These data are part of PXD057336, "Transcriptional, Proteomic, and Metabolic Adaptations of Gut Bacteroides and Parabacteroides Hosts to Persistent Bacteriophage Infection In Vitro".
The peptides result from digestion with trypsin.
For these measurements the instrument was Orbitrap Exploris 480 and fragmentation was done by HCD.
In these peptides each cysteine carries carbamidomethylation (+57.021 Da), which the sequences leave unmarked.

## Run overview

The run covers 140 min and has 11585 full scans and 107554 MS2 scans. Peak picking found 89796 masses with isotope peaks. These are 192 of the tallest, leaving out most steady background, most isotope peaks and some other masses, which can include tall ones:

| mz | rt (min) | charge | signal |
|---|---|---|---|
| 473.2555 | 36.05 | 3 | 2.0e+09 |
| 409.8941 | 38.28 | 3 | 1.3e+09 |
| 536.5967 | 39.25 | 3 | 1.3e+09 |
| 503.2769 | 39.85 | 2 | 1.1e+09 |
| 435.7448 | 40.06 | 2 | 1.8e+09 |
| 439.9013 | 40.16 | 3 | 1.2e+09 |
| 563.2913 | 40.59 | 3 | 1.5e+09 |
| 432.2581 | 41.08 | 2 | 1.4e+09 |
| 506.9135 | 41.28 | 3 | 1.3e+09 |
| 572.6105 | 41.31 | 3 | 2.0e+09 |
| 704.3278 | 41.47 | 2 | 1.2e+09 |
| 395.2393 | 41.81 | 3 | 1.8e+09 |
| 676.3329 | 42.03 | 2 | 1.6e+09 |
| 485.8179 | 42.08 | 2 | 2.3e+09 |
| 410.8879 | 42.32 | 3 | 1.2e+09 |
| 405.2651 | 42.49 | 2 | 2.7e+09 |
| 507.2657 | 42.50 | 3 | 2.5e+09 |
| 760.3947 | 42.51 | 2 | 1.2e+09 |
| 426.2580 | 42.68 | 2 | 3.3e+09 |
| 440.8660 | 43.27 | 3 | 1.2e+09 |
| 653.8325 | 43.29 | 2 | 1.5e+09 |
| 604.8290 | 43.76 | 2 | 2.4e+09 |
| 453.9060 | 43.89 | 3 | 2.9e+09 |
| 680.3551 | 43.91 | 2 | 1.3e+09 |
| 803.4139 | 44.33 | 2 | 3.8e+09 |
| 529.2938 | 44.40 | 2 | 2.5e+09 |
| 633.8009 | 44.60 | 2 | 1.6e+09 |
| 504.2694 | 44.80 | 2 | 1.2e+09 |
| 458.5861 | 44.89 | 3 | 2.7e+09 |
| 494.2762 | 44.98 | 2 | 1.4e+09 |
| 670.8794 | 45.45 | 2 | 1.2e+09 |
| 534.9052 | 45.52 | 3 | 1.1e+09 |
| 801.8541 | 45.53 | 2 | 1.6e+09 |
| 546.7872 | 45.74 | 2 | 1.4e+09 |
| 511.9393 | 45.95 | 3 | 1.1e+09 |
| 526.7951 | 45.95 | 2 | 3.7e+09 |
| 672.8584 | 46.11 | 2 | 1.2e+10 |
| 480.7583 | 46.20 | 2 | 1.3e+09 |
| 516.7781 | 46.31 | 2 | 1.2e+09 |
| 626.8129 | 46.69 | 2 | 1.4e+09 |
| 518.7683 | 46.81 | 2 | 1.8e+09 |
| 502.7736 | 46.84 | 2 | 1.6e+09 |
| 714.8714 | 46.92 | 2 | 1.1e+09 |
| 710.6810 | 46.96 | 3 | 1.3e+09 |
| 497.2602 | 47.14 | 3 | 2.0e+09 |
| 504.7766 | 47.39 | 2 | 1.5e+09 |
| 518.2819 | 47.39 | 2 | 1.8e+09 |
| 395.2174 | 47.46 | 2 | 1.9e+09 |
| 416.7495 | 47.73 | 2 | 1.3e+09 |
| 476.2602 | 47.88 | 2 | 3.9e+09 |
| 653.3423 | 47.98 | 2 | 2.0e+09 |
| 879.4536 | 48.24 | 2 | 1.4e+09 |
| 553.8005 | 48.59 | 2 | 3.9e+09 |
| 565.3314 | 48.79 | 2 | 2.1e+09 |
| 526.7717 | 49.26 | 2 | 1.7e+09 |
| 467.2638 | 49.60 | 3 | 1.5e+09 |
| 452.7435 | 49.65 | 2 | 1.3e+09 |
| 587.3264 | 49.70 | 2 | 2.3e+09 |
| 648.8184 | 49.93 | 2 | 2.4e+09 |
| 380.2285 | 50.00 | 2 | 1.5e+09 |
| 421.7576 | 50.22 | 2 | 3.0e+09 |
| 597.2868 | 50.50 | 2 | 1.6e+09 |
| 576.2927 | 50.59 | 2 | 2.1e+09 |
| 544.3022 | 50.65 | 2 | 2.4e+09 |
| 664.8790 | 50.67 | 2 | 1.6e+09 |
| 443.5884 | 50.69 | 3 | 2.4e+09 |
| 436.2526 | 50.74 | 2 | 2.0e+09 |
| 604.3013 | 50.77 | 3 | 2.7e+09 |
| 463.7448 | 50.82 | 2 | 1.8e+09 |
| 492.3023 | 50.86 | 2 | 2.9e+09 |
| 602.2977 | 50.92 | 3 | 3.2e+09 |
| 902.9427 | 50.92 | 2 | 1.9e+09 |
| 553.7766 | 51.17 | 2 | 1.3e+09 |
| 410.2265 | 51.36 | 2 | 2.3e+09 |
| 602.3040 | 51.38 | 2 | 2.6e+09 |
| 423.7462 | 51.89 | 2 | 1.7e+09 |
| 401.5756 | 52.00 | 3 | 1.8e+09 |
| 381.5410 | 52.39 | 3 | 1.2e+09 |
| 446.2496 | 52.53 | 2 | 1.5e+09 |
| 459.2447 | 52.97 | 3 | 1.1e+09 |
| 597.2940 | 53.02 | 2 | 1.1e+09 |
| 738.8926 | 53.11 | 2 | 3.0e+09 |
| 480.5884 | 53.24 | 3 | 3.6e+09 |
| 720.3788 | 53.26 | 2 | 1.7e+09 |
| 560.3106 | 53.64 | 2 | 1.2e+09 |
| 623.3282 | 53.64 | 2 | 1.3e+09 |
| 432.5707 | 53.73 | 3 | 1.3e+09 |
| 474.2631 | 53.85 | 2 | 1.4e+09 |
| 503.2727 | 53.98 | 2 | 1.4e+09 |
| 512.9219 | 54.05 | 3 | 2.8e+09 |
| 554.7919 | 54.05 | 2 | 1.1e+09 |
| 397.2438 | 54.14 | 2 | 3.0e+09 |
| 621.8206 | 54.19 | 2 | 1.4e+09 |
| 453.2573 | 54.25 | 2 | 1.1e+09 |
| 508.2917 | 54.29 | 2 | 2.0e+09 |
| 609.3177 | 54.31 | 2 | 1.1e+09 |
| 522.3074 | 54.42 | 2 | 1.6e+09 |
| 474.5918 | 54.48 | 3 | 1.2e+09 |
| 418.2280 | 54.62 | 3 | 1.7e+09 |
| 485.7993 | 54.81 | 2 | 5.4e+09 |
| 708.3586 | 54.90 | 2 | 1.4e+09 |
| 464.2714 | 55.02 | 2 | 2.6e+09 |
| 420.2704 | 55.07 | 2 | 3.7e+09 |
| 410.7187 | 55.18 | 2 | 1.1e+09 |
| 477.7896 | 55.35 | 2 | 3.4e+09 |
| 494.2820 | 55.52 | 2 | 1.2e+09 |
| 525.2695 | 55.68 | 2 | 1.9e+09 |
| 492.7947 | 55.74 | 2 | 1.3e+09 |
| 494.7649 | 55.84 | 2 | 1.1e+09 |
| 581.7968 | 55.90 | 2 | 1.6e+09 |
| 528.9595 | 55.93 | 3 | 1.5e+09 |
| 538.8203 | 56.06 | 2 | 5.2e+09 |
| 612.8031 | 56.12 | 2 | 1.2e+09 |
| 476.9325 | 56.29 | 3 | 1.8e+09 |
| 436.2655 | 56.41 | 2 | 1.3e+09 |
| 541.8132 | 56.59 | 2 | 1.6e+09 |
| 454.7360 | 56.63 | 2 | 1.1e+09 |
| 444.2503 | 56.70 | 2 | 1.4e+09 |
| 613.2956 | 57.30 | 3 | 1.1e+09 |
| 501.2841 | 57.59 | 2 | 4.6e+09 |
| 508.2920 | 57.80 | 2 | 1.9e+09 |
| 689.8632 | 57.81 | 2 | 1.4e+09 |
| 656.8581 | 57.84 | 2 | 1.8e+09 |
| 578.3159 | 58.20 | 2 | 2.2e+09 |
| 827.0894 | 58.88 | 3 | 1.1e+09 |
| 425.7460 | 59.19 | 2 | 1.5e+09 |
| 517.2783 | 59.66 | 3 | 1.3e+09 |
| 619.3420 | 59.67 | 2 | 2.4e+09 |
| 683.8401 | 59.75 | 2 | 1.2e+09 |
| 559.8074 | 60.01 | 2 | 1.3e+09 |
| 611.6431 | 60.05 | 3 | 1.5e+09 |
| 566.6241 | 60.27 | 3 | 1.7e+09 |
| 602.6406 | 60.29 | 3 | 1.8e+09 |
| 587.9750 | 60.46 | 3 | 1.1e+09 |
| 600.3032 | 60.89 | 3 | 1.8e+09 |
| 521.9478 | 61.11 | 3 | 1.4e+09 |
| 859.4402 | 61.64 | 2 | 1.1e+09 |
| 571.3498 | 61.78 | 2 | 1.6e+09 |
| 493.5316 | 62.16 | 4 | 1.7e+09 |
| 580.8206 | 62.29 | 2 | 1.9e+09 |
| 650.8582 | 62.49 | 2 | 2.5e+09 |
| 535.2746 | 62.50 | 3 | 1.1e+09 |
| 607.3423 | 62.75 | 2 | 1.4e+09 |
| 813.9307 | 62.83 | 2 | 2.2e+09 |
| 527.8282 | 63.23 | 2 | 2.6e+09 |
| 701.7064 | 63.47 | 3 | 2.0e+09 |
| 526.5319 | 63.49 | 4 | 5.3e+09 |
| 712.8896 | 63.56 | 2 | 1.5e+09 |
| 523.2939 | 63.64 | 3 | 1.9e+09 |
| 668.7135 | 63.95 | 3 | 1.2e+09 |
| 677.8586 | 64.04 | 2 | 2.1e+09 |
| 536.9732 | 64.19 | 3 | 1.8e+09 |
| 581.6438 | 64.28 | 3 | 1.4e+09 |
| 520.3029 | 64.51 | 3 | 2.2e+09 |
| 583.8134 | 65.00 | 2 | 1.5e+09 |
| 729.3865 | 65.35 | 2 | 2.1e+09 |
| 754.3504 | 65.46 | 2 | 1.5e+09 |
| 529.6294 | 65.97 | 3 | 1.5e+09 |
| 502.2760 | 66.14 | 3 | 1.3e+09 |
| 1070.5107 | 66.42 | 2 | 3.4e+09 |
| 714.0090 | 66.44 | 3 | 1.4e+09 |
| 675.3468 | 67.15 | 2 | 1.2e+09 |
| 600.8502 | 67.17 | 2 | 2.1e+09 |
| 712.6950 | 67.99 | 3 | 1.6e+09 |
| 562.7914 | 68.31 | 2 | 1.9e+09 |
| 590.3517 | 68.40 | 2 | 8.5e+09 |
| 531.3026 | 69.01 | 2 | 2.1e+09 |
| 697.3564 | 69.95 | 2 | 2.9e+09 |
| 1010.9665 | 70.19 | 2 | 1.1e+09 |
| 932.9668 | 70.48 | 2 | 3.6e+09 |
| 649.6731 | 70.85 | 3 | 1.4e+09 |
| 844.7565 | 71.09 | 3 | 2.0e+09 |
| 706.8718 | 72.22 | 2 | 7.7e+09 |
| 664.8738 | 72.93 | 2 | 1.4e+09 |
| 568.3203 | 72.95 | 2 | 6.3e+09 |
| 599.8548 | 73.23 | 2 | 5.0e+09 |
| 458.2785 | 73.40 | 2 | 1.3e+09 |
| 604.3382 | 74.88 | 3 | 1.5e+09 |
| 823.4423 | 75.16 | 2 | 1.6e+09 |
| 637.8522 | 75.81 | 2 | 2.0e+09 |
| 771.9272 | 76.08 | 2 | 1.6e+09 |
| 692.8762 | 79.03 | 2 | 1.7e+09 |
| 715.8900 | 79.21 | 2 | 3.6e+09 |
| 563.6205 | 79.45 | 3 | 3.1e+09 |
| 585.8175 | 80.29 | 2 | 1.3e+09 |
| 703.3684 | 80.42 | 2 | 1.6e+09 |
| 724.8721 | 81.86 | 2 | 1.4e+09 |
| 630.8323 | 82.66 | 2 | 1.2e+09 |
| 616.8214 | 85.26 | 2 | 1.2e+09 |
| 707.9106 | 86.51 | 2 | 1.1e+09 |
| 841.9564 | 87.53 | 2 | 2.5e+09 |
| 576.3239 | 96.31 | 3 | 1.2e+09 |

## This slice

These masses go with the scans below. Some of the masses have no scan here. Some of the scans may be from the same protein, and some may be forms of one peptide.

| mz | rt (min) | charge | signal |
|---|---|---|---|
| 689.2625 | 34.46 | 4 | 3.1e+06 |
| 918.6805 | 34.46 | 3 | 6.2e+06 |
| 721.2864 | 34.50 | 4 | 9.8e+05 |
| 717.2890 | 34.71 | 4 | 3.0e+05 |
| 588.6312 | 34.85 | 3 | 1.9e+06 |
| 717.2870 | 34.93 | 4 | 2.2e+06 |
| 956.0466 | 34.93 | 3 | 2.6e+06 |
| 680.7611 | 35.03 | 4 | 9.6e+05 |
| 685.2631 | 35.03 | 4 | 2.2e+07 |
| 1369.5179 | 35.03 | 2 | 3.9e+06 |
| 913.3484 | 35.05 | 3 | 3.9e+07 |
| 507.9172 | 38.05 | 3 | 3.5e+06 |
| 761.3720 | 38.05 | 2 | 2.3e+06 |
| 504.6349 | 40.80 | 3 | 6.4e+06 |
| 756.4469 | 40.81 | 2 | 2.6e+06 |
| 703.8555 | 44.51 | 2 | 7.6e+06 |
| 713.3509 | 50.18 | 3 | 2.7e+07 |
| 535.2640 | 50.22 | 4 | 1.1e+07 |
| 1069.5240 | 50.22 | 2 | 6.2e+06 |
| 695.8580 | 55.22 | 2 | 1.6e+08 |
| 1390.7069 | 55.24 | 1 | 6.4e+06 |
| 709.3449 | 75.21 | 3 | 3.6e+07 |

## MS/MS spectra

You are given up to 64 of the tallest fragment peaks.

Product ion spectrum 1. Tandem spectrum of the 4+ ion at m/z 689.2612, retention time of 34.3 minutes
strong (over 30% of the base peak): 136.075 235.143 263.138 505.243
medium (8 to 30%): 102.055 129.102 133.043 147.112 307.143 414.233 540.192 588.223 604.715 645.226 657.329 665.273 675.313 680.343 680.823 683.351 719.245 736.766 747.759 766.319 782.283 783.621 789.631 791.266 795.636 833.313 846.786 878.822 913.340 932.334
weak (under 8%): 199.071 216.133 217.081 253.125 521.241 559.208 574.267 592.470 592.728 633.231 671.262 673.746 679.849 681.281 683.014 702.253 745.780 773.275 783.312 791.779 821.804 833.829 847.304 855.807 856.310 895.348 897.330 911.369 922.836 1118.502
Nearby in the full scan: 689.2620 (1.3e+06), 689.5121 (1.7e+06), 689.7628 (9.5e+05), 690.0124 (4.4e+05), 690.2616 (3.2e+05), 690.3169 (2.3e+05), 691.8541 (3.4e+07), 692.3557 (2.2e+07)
ID: no reliable match

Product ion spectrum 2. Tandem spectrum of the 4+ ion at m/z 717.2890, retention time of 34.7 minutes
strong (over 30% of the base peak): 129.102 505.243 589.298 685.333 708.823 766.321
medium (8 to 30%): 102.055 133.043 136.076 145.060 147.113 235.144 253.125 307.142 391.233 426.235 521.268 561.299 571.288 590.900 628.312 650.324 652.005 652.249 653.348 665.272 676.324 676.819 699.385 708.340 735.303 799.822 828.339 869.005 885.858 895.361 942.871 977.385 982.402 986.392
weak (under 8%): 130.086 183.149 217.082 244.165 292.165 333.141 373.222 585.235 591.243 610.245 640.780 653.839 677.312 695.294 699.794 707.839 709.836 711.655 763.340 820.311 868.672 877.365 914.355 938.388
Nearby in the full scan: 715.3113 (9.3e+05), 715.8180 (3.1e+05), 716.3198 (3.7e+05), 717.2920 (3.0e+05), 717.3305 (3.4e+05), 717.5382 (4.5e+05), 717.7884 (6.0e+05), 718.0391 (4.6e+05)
ID: KYVPCDHCHGSGAEGDGGSETCPTCK
P(correct): 99%
Peaks accounted for:
147.113  y(1)
307.142  y(2)
505.243  y(4)
253.125  y(4)^2
665.272  y(5)
333.141  y(5)^2
766.321  y(6)
895.361  y(7)
982.402  y(8)
292.165  b(2)
391.233  b(3)
763.340  b(6)
699.794  b(12)^2
735.303  b(13)^2
799.822  b(14)^2
828.339  b(15)^2
885.858  b(16)^2
590.900  b(16)^3
914.355  b(17)^2
942.871  b(18)^2
986.392  b(19)^2
820.311  b(23)^3
129.102  y(1)-18
130.086  y(1)-17
877.365  y(7)-18
373.222  b(3)-18
977.385  b(19)-18^2
102.055  imm(E)
133.043  imm(C(cam))
136.076  imm(Y)

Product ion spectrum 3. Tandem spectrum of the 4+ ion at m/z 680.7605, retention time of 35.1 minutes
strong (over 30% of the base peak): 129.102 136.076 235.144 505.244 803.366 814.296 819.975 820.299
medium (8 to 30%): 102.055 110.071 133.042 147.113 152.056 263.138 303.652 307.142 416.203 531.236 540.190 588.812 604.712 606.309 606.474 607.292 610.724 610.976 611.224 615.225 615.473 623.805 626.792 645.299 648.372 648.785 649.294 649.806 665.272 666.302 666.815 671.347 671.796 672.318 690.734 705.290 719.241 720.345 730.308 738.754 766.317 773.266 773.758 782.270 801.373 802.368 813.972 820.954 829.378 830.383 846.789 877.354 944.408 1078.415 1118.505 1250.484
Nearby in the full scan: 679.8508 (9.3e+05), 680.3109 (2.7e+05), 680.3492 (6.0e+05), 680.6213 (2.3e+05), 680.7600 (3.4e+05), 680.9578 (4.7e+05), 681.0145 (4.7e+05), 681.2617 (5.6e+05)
ID: YVPCDHCHGSGAEGDGGSE[-18.0106]TCPTCK
P(correct): 15%
Alternative assignments: YVPCDHCHGSGAEGDGGS[-18.0106]ETCPTCK (10%); YVPCDHCHGSGAEGD[-18.0106]GGSETCPTCK (5%)
Peaks accounted for, taking the likeliest candidate:
147.113  y(1)
307.142  y(2)
505.244  y(4)
665.272  y(5)
766.317  y(6)
877.354  y(7)
1078.415  y(10)
1250.484  y(12)
819.975  y(23)^3
263.138  b(2)
615.225  b(18)^3
129.102  y(1)-18
235.144  a(2)
102.055  imm(E)
110.071  imm(H)
133.042  imm(C(cam))
136.076  imm(Y)

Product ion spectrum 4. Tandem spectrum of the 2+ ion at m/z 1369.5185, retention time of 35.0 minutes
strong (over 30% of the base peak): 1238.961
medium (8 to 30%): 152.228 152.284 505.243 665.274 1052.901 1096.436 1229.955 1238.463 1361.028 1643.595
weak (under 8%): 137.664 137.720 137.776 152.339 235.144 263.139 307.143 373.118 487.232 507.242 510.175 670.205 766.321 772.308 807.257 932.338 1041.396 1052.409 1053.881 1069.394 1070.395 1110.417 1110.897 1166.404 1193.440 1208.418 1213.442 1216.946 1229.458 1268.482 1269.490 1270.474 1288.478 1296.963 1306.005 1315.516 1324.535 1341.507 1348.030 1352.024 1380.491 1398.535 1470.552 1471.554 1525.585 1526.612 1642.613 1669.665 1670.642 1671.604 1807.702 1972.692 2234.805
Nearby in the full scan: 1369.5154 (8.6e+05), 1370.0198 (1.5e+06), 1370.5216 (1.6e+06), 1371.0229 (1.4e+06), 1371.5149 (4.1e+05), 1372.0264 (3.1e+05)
Compared with scan 2, this peptide measures about 128.10 Da lighter. Shared peaks include that scan's y(2), y(4), y(5) and y(6).
ID: YVPCDHCHGSGAEGDGGSETCPTCK
P(correct): 99%
Peaks accounted for:
307.143  y(2)
505.243  y(4)
665.274  y(5)
766.321  y(6)
1096.436  y(10)
1268.482  y(12)
1525.585  y(15)
1052.409  y(20)^2
1238.463  y(23)^2
263.139  b(2)
772.308  b(6)
932.338  b(7)
1069.394  b(8)
1213.442  b(10)
1270.474  b(11)
1341.507  b(12)
1470.552  b(13)
1642.613  b(15)
487.232  y(4)-18
1193.440  y(11)-18
1380.491  y(13)-17
1229.458  y(23)-18^2
235.144  a(2)
1041.396  a(8)
373.118  internal PCD
510.175  internal PCDH
670.205  internal PCDHC
1070.395  b(8) iso1
1269.490  y(12) iso1
1471.554  b(13) iso1

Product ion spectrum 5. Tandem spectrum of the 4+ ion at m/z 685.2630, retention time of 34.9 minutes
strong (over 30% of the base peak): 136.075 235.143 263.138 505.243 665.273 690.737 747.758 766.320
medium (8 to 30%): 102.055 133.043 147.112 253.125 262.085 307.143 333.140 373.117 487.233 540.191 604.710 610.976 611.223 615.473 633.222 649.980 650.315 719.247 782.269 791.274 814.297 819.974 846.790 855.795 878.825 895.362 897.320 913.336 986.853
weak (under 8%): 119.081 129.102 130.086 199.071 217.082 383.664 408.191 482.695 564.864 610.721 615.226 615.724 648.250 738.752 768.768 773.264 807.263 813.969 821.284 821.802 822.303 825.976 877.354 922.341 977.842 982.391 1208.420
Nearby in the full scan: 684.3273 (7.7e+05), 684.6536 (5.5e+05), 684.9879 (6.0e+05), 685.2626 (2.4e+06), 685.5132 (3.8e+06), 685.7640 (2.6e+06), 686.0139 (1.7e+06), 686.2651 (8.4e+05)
Same neutral mass as scan 4, at another charge and at about the same time. The peaks in common include scan 4's b(2), y(2), y(4), y(5) and y(6).
ID: YVPCDHCHGSGAEGDGGSETCPTCK
P(correct): 90%
Peaks accounted for:
147.112  y(1)
307.143  y(2)
408.191  y(3)
505.243  y(4)
253.125  y(4)^2
665.273  y(5)
333.140  y(5)^2
766.320  y(6)
383.664  y(6)^2
895.362  y(7)
982.391  y(8)
825.976  y(23)^3
263.138  b(2)
821.802  b(15)^2
878.825  b(17)^2
922.341  b(18)^2
615.226  b(18)^3
986.853  b(19)^2
129.102  y(1)-18
130.086  y(1)-17
487.233  y(4)-18
648.250  y(5)-17
877.354  y(7)-18
482.695  y(8)-18^2
913.336  b(18)-18^2
235.143  a(2)
199.071  internal SE-18
217.082  internal SE
262.085  internal TC
373.117  internal PCD
807.263  internal PCDHCH
102.055  imm(E)
133.043  imm(C(cam))
136.075  imm(Y)
822.303  b(15)^2 iso1

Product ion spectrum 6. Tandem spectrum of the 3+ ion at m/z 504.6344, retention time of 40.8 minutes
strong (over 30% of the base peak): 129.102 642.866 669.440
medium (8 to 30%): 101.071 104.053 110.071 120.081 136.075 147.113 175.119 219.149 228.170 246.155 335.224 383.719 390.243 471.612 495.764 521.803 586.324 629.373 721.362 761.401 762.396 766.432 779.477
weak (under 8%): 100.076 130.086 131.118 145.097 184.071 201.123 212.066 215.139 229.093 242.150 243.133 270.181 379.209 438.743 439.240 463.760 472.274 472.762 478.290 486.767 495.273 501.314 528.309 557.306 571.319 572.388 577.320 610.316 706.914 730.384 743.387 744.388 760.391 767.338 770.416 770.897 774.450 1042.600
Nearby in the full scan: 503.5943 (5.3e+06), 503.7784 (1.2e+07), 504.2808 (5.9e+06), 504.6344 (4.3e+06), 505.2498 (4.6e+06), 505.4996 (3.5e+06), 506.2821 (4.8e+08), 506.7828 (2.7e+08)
ID: VKIESGTQPGKVLR
P(correct): 99%
Peaks accounted for:
175.119  y(1)
572.388  y(5)
669.440  y(6)
335.224  y(6)^2
478.290  y(9)^2
1042.600  y(10)
521.803  y(10)^2
586.324  y(11)^2
642.866  y(12)^2
706.914  y(13)^2
471.612  y(13)^3
228.170  b(2)
577.320  y(11)-18^2
101.071  imm(Q)

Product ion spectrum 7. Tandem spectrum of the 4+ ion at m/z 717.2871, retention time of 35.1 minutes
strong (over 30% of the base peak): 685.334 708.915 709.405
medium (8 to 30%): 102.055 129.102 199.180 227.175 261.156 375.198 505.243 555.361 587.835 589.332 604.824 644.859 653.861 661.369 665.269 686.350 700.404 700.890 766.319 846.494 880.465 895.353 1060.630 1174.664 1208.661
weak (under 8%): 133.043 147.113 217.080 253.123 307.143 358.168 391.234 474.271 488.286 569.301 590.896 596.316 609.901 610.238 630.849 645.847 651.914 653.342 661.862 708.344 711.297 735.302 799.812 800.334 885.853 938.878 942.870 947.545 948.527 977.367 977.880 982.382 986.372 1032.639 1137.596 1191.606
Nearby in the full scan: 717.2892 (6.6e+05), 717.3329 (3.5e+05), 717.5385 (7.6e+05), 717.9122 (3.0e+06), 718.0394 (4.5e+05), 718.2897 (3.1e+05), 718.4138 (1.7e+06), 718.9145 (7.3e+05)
Same precursor as scan 2 and at about the same time. Shared peaks include scan 2's y(1), y(2), y(4), y(4)^2, y(5), y(6), y(7) and y(8).
ID: KYVPCDHCHGSGAEGDGGSETCPTCK
P(correct): 99%
Peaks accounted for:
147.113  y(1)
307.143  y(2)
505.243  y(4)
253.123  y(4)^2
665.269  y(5)
766.319  y(6)
895.353  y(7)
982.382  y(8)
391.234  b(3)
488.286  b(4)
735.302  b(13)^2
799.812  b(14)^2
885.853  b(16)^2
590.896  b(16)^3
609.901  b(17)^3
942.870  b(18)^2
986.372  b(19)^2
129.102  y(1)-18
977.367  b(19)-18^2
977.880  b(19)-17^2
102.055  imm(E)
133.043  imm(C(cam))
610.238  b(17)^3 iso1
Probably co-isolated: IIATRPGHTINNK (2+, m/z 717.91): b(2) 227.175, y(2) 261.156, y(3) 375.198, b(5) 555.361, b(8) 846.494, y(8) 880.465, b(11) 1174.664

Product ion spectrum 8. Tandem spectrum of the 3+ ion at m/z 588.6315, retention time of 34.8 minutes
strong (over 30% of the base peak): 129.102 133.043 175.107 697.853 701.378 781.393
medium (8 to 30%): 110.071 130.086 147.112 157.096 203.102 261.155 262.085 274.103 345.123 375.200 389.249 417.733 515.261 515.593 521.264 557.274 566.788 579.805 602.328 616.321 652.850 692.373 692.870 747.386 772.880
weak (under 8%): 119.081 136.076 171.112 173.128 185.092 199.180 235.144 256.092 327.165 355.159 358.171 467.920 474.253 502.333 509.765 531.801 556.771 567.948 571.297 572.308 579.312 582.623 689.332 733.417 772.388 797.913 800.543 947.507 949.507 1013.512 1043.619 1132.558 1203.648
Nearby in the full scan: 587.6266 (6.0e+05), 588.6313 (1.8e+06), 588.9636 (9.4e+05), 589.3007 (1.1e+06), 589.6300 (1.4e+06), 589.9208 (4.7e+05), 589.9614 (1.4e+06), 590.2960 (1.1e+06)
ID: TTCPTCGGEGKIIKNK
P(correct): 99%
Peaks accounted for:
147.112  y(1)
261.155  y(2)
389.249  y(3)
502.333  y(4)
1043.619  y(10)
1203.648  y(11)
602.328  y(11)^2
652.850  y(12)^2
701.378  y(13)^2
467.920  y(13)^3
781.393  y(14)^2
521.264  y(14)^3
203.102  b(2)
129.102  y(1)-18
130.086  y(1)-17
692.373  y(13)-18^2
692.870  y(13)-17^2
772.388  y(14)-18^2
772.880  y(14)-17^2
185.092  b(2)-18
345.123  b(3)-18
175.107  a(2)
582.623  prec-18^3
262.085  internal TC
133.043  imm(C(cam))

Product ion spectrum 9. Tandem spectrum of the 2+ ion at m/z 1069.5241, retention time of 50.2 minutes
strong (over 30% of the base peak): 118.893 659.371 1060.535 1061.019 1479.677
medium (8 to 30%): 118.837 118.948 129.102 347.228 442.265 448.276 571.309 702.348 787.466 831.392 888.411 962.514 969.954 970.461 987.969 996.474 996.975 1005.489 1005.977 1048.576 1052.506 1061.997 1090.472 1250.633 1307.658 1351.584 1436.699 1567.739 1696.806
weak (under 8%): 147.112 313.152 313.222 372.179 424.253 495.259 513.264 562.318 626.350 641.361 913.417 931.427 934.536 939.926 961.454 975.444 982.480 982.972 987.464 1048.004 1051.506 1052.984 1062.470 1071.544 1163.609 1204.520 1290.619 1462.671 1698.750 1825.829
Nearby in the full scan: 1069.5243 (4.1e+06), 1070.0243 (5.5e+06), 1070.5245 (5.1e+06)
ID: KALEEMEGSDNFKPNTSIK
P(correct): 99%
Peaks accounted for:
147.112  y(1)
347.228  y(3)
448.276  y(4)
562.318  y(5)
659.371  y(6)
787.466  y(7)
934.536  y(8)
1048.576  y(9)
1163.609  y(10)
1250.633  y(11)
1307.658  y(12)
1436.699  y(13)
1567.739  y(14)
1825.829  y(16)
913.417  y(16)^2
969.954  y(17)^2
313.222  b(3)
442.265  b(4)
571.309  b(5)
702.348  b(6)
831.392  b(7)
888.411  b(8)
975.444  b(9)
1090.472  b(10)
1204.520  b(11)
1351.584  b(12)
1479.677  b(13)
939.926  b(17)^2
996.474  b(18)^2
129.102  y(1)-18
641.361  y(6)-18
1290.619  y(12)-17
961.454  y(17)-17^2
424.253  b(4)-18
987.464  b(18)-18^2
1062.470  a(10)
1061.019  prec-17^2
313.152  internal PNT
513.264  internal PNTSI
970.461  y(17)^2 iso1
987.969  b(18)-18^2 iso1
996.975  b(18)^2 iso1

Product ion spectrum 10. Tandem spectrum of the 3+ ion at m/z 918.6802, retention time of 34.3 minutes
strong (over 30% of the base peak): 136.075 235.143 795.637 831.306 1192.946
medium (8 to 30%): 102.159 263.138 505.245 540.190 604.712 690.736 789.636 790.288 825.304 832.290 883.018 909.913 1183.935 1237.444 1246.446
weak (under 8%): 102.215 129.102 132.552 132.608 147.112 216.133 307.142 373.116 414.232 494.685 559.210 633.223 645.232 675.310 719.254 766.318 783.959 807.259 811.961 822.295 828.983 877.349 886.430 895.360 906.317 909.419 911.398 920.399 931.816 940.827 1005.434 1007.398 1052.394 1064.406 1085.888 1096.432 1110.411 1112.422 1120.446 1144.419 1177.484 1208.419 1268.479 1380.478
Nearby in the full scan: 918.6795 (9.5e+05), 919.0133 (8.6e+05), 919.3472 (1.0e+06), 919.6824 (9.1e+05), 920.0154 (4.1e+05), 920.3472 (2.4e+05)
ID: YVP[+15.9949]CDHCHGSGAEGDGGSETCPTCK
P(correct): 30%
Peaks accounted for:
147.112  y(1)
307.142  y(2)
505.245  y(4)
766.318  y(6)
895.360  y(7)
1096.432  y(10)
1268.479  y(12)
1052.394  y(20)^2
1246.446  y(23)^2
263.138  b(2)
129.102  y(1)-18
877.349  y(7)-18
1237.444  y(23)-18^2
235.143  a(2)
136.075  imm(Y)

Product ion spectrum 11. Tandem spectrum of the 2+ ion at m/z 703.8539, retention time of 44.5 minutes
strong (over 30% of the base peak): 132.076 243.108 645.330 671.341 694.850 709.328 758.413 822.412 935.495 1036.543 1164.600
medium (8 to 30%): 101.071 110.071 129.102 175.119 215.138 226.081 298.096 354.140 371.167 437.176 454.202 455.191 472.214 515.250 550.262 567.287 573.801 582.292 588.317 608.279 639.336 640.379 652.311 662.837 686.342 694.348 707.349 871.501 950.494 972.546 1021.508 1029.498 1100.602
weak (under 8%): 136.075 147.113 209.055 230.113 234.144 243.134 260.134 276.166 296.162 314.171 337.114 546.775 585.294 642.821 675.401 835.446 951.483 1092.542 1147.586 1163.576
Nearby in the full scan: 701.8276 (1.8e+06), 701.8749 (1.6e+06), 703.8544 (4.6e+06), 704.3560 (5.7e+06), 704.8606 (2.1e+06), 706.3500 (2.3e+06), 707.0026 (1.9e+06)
ID: NQQTILGTM[+15.9949]QTR
P(correct): 99%
Peaks accounted for:
175.119  y(1)
276.166  y(2)
652.311  y(5)
709.328  y(6)
822.412  y(7)
935.495  y(8)
1036.543  y(9)
1164.600  y(10)
243.108  b(2)
371.167  b(3)
472.214  b(4)
585.294  b(5)
645.330  y(6)-64
758.413  y(7)-64
871.501  y(8)-64
972.546  y(9)-64
1100.602  y(10)-64
573.801  y(10)-18^2
226.081  b(2)-17
354.140  b(3)-17
454.202  b(4)-18
455.191  b(4)-17
567.287  b(5)-18
694.850  prec-18^2
215.138  internal TI
230.113  internal QT
101.071  imm(Q)

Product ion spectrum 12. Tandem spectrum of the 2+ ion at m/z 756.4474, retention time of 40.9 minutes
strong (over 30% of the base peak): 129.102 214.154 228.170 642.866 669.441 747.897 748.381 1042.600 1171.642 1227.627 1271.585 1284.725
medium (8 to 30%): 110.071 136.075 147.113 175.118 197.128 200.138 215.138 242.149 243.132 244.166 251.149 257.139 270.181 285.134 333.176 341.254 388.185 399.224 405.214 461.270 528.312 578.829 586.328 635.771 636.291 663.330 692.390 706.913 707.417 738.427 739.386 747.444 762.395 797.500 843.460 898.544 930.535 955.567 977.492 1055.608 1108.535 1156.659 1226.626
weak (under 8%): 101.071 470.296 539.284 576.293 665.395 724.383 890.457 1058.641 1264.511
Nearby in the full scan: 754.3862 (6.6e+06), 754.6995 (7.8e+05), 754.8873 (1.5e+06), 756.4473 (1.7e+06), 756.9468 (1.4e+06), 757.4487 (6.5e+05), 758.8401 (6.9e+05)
The same neutral mass as scan 6, in a different charge state and at about the same time. Recurring here: that scan's b(2), y(1), y(6), y(10), y(11)^2, y(12)^2 and y(13)^2.
ID: VKIESGTQPGKVLR
P(correct): 99%
Peaks accounted for:
175.118  y(1)
669.441  y(6)
797.500  y(7)
898.544  y(8)
955.567  y(9)
1042.600  y(10)
1171.642  y(11)
586.328  y(11)^2
1284.725  y(12)
642.866  y(12)^2
706.913  y(13)^2
228.170  b(2)
341.254  b(3)
470.296  b(4)
843.460  b(8)
747.444  prec-18^2
101.071  imm(Q)
707.417  y(13)^2 iso1

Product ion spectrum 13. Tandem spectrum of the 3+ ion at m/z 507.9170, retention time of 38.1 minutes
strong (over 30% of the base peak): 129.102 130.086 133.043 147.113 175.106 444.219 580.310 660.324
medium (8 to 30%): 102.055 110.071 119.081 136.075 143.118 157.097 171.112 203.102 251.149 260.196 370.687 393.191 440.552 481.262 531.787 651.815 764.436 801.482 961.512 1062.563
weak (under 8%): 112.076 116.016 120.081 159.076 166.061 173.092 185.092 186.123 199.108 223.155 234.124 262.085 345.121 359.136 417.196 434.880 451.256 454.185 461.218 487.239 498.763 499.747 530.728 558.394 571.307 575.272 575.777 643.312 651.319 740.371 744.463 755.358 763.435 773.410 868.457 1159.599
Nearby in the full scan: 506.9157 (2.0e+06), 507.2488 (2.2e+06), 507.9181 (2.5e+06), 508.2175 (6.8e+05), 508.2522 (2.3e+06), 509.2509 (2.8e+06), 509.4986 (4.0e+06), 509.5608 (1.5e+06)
Relative to scan 8, the neutral mass is about 242.14 Da lighter. Shared peaks include that scan's b(2) and y(1). Shifted by that mass, divided by the ion's charge: scan 8's y(4) to 260.196 (y(2) here), y(10) to 801.482 (y(8) here), y(11) to 961.512 (y(9) here), y(11)^2 to 481.262 (y(9)^2 here), y(12)^2 to 531.787 (y(10)^2 here).
ID: TTCPTCGGEGKIIK
P(correct): 99%
Peaks accounted for:
147.113  y(1)
260.196  y(2)
558.394  y(5)
744.463  y(7)
801.482  y(8)
961.512  y(9)
481.262  y(9)^2
1062.563  y(10)
531.787  y(10)^2
1159.599  y(11)
580.310  y(11)^2
660.324  y(12)^2
440.552  y(12)^3
203.102  b(2)
129.102  y(1)-18
130.086  y(1)-17
571.307  y(11)-18^2
651.319  y(12)-18^2
651.815  y(12)-17^2
185.092  b(2)-18
345.121  b(3)-18
175.106  a(2)
171.112  internal PT-28
186.123  internal GK
199.108  internal PT
262.085  internal TC
359.136  internal TCP
102.055  imm(E)
133.043  imm(C(cam))

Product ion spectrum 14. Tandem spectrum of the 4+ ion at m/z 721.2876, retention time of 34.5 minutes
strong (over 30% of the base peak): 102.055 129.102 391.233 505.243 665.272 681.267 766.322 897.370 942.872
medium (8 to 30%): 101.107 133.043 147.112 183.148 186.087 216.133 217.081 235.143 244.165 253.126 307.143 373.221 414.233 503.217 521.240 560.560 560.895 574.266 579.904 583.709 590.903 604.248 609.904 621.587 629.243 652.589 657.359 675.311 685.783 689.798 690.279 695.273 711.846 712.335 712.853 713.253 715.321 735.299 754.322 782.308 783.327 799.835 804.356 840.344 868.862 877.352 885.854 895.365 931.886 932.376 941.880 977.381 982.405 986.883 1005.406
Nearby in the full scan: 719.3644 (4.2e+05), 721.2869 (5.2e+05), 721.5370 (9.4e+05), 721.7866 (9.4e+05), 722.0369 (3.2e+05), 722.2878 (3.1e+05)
ID: no peptide assigned

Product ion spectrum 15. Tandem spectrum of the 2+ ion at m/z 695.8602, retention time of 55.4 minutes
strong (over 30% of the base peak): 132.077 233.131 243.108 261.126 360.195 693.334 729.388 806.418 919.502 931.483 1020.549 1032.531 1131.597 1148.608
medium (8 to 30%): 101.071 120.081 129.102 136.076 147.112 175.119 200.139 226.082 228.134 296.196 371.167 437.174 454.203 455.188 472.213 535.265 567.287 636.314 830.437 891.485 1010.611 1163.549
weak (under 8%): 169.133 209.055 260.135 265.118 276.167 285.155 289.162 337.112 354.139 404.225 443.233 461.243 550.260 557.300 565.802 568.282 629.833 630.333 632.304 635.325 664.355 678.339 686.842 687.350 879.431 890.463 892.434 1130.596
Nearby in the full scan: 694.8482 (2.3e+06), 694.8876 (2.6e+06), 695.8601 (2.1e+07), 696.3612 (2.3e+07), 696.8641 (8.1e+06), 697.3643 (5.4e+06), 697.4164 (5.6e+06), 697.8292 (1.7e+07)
Relative to scan 11, the neutral mass is about 15.99 Da lighter. Recurring here: scan 11's b(2), b(3), b(4), y(1) and y(2). Shifted by that mass: that scan's y(5) to 636.314, y(6) to 693.334, y(7) to 806.418, y(8) to 919.502, y(9) to 1020.549.
ID: NQQTILGTMQTR
P(correct): 99%
Peaks accounted for:
175.119  y(1)
276.167  y(2)
404.225  y(3)
535.265  y(4)
636.314  y(5)
693.334  y(6)
806.418  y(7)
919.502  y(8)
1020.549  y(9)
1148.608  y(10)
243.108  b(2)
371.167  b(3)
472.213  b(4)
1130.596  y(10)-18
565.802  y(10)-18^2
629.833  y(11)-18^2
226.082  b(2)-17
354.139  b(3)-17
454.203  b(4)-18
455.188  b(4)-17
567.287  b(5)-18
687.350  prec-17^2
101.071  imm(Q)
630.333  y(11)-18^2 iso1
Probably co-isolated: M[+15.9949]LVTTTPTIEGGR (2+, m/z 696.36): b(2) 261.126, y(3) 289.162, b(3) 360.195, b(4) 461.243, y(7) 729.388, y(8) 830.437, y(9) 931.483, y(10) 1032.531, y(11) 1131.597

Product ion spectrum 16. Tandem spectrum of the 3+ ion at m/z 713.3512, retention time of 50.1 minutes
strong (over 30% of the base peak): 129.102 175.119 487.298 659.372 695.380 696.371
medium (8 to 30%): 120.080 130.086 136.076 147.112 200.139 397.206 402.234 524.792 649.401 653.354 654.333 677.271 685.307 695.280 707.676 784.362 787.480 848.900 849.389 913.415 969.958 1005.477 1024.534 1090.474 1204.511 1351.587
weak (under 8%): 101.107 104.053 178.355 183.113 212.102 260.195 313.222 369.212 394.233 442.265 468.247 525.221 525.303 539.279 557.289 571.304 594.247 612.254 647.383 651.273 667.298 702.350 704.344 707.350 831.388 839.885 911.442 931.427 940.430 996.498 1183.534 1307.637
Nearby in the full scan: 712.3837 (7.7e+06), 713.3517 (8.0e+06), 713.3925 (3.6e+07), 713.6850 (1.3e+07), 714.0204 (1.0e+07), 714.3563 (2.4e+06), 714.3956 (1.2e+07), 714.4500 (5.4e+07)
The same neutral mass as scan 9, at another charge and at about the same time. Shared peaks include scan 9's b(10), b(11), b(12), y(1), y(6), y(12), y(16)^2 and y(17)^2.
ID: KALEEMEGSDNFKPNTSIK
P(correct): 99%
Peaks accounted for:
147.112  y(1)
260.195  y(2)
659.372  y(6)
394.233  y(7)^2
524.792  y(9)^2
1307.637  y(12)
654.333  y(12)^2
784.362  y(14)^2
848.900  y(15)^2
913.415  y(16)^2
969.958  y(17)^2
1005.477  y(18)^2
200.139  b(2)
313.222  b(3)
442.265  b(4)
571.304  b(5)
702.350  b(6)
831.388  b(7)
1090.474  b(10)
1204.511  b(11)
1351.587  b(12)
129.102  y(1)-18
130.086  y(1)-17
839.885  y(15)-18^2
183.113  b(2)-17
594.247  b(11)-17^2
667.298  b(12)-18^2
931.427  b(17)-17^2
101.107  a(1)
707.350  prec-18^3
707.676  prec-17^3
212.102  internal PN
104.053  imm(M)
120.080  imm(F)

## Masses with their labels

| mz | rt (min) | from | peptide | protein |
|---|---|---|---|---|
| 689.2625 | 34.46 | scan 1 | not assigned | - |
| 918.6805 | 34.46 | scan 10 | YVP[+15.9949]CDHCHGSGAEGDGGSETCPTCK (only a guess) | dnaJ, if the peptide is right |
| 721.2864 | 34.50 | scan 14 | not assigned | - |
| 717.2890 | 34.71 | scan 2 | KYVPCDHCHGSGAEGDGGSETCPTCK | dnaJ |
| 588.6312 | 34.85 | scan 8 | TTCPTCGGEGKIIKNK | dnaJ |
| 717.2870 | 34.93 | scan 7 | KYVPCDHCHGSGAEGDGGSETCPTCK | dnaJ |
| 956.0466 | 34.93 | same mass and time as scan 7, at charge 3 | KYVPCDHCHGSGAEGDGGSETCPTCK | dnaJ |
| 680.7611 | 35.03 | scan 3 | YVPCDHCHGSGAEGDGGSE[-18.0106]TCPTCK (only a guess) | dnaJ, if the peptide is right |
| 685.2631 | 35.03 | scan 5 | YVPCDHCHGSGAEGDGGSETCPTCK | dnaJ |
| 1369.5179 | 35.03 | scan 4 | YVPCDHCHGSGAEGDGGSETCPTCK | dnaJ |
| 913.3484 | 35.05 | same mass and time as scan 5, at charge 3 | YVPCDHCHGSGAEGDGGSETCPTCK | dnaJ |
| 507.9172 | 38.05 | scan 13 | TTCPTCGGEGKIIK | dnaJ |
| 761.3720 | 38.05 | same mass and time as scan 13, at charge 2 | TTCPTCGGEGKIIK | dnaJ |
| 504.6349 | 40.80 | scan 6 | VKIESGTQPGKVLR | dnaJ |
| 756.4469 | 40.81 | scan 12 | VKIESGTQPGKVLR | dnaJ |
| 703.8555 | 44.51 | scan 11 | NQQTILGTM[+15.9949]QTR | dnaJ |
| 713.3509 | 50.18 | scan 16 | KALEEMEGSDNFKPNTSIK | dnaJ |
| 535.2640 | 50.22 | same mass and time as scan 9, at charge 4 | KALEEMEGSDNFKPNTSIK | dnaJ |
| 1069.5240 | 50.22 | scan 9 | KALEEMEGSDNFKPNTSIK | dnaJ |
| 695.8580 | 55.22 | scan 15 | NQQTILGTMQTR | dnaJ |
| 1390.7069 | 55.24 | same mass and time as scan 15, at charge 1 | NQQTILGTMQTR | dnaJ |
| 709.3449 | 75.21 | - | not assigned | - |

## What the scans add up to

- Scans 2, 4, 5, 6, 7, 8, 9, 11, 12, 13, 15 and 16: 7 peptides of Chaperone protein DnaJ (dnaJ, A0A412XUR8, Bacteroides intestinalis). These scans cover residues 160-185, 193-220, 315-328 and 363-381 of its 393 residues. Scans 3 and 10 may belong here too.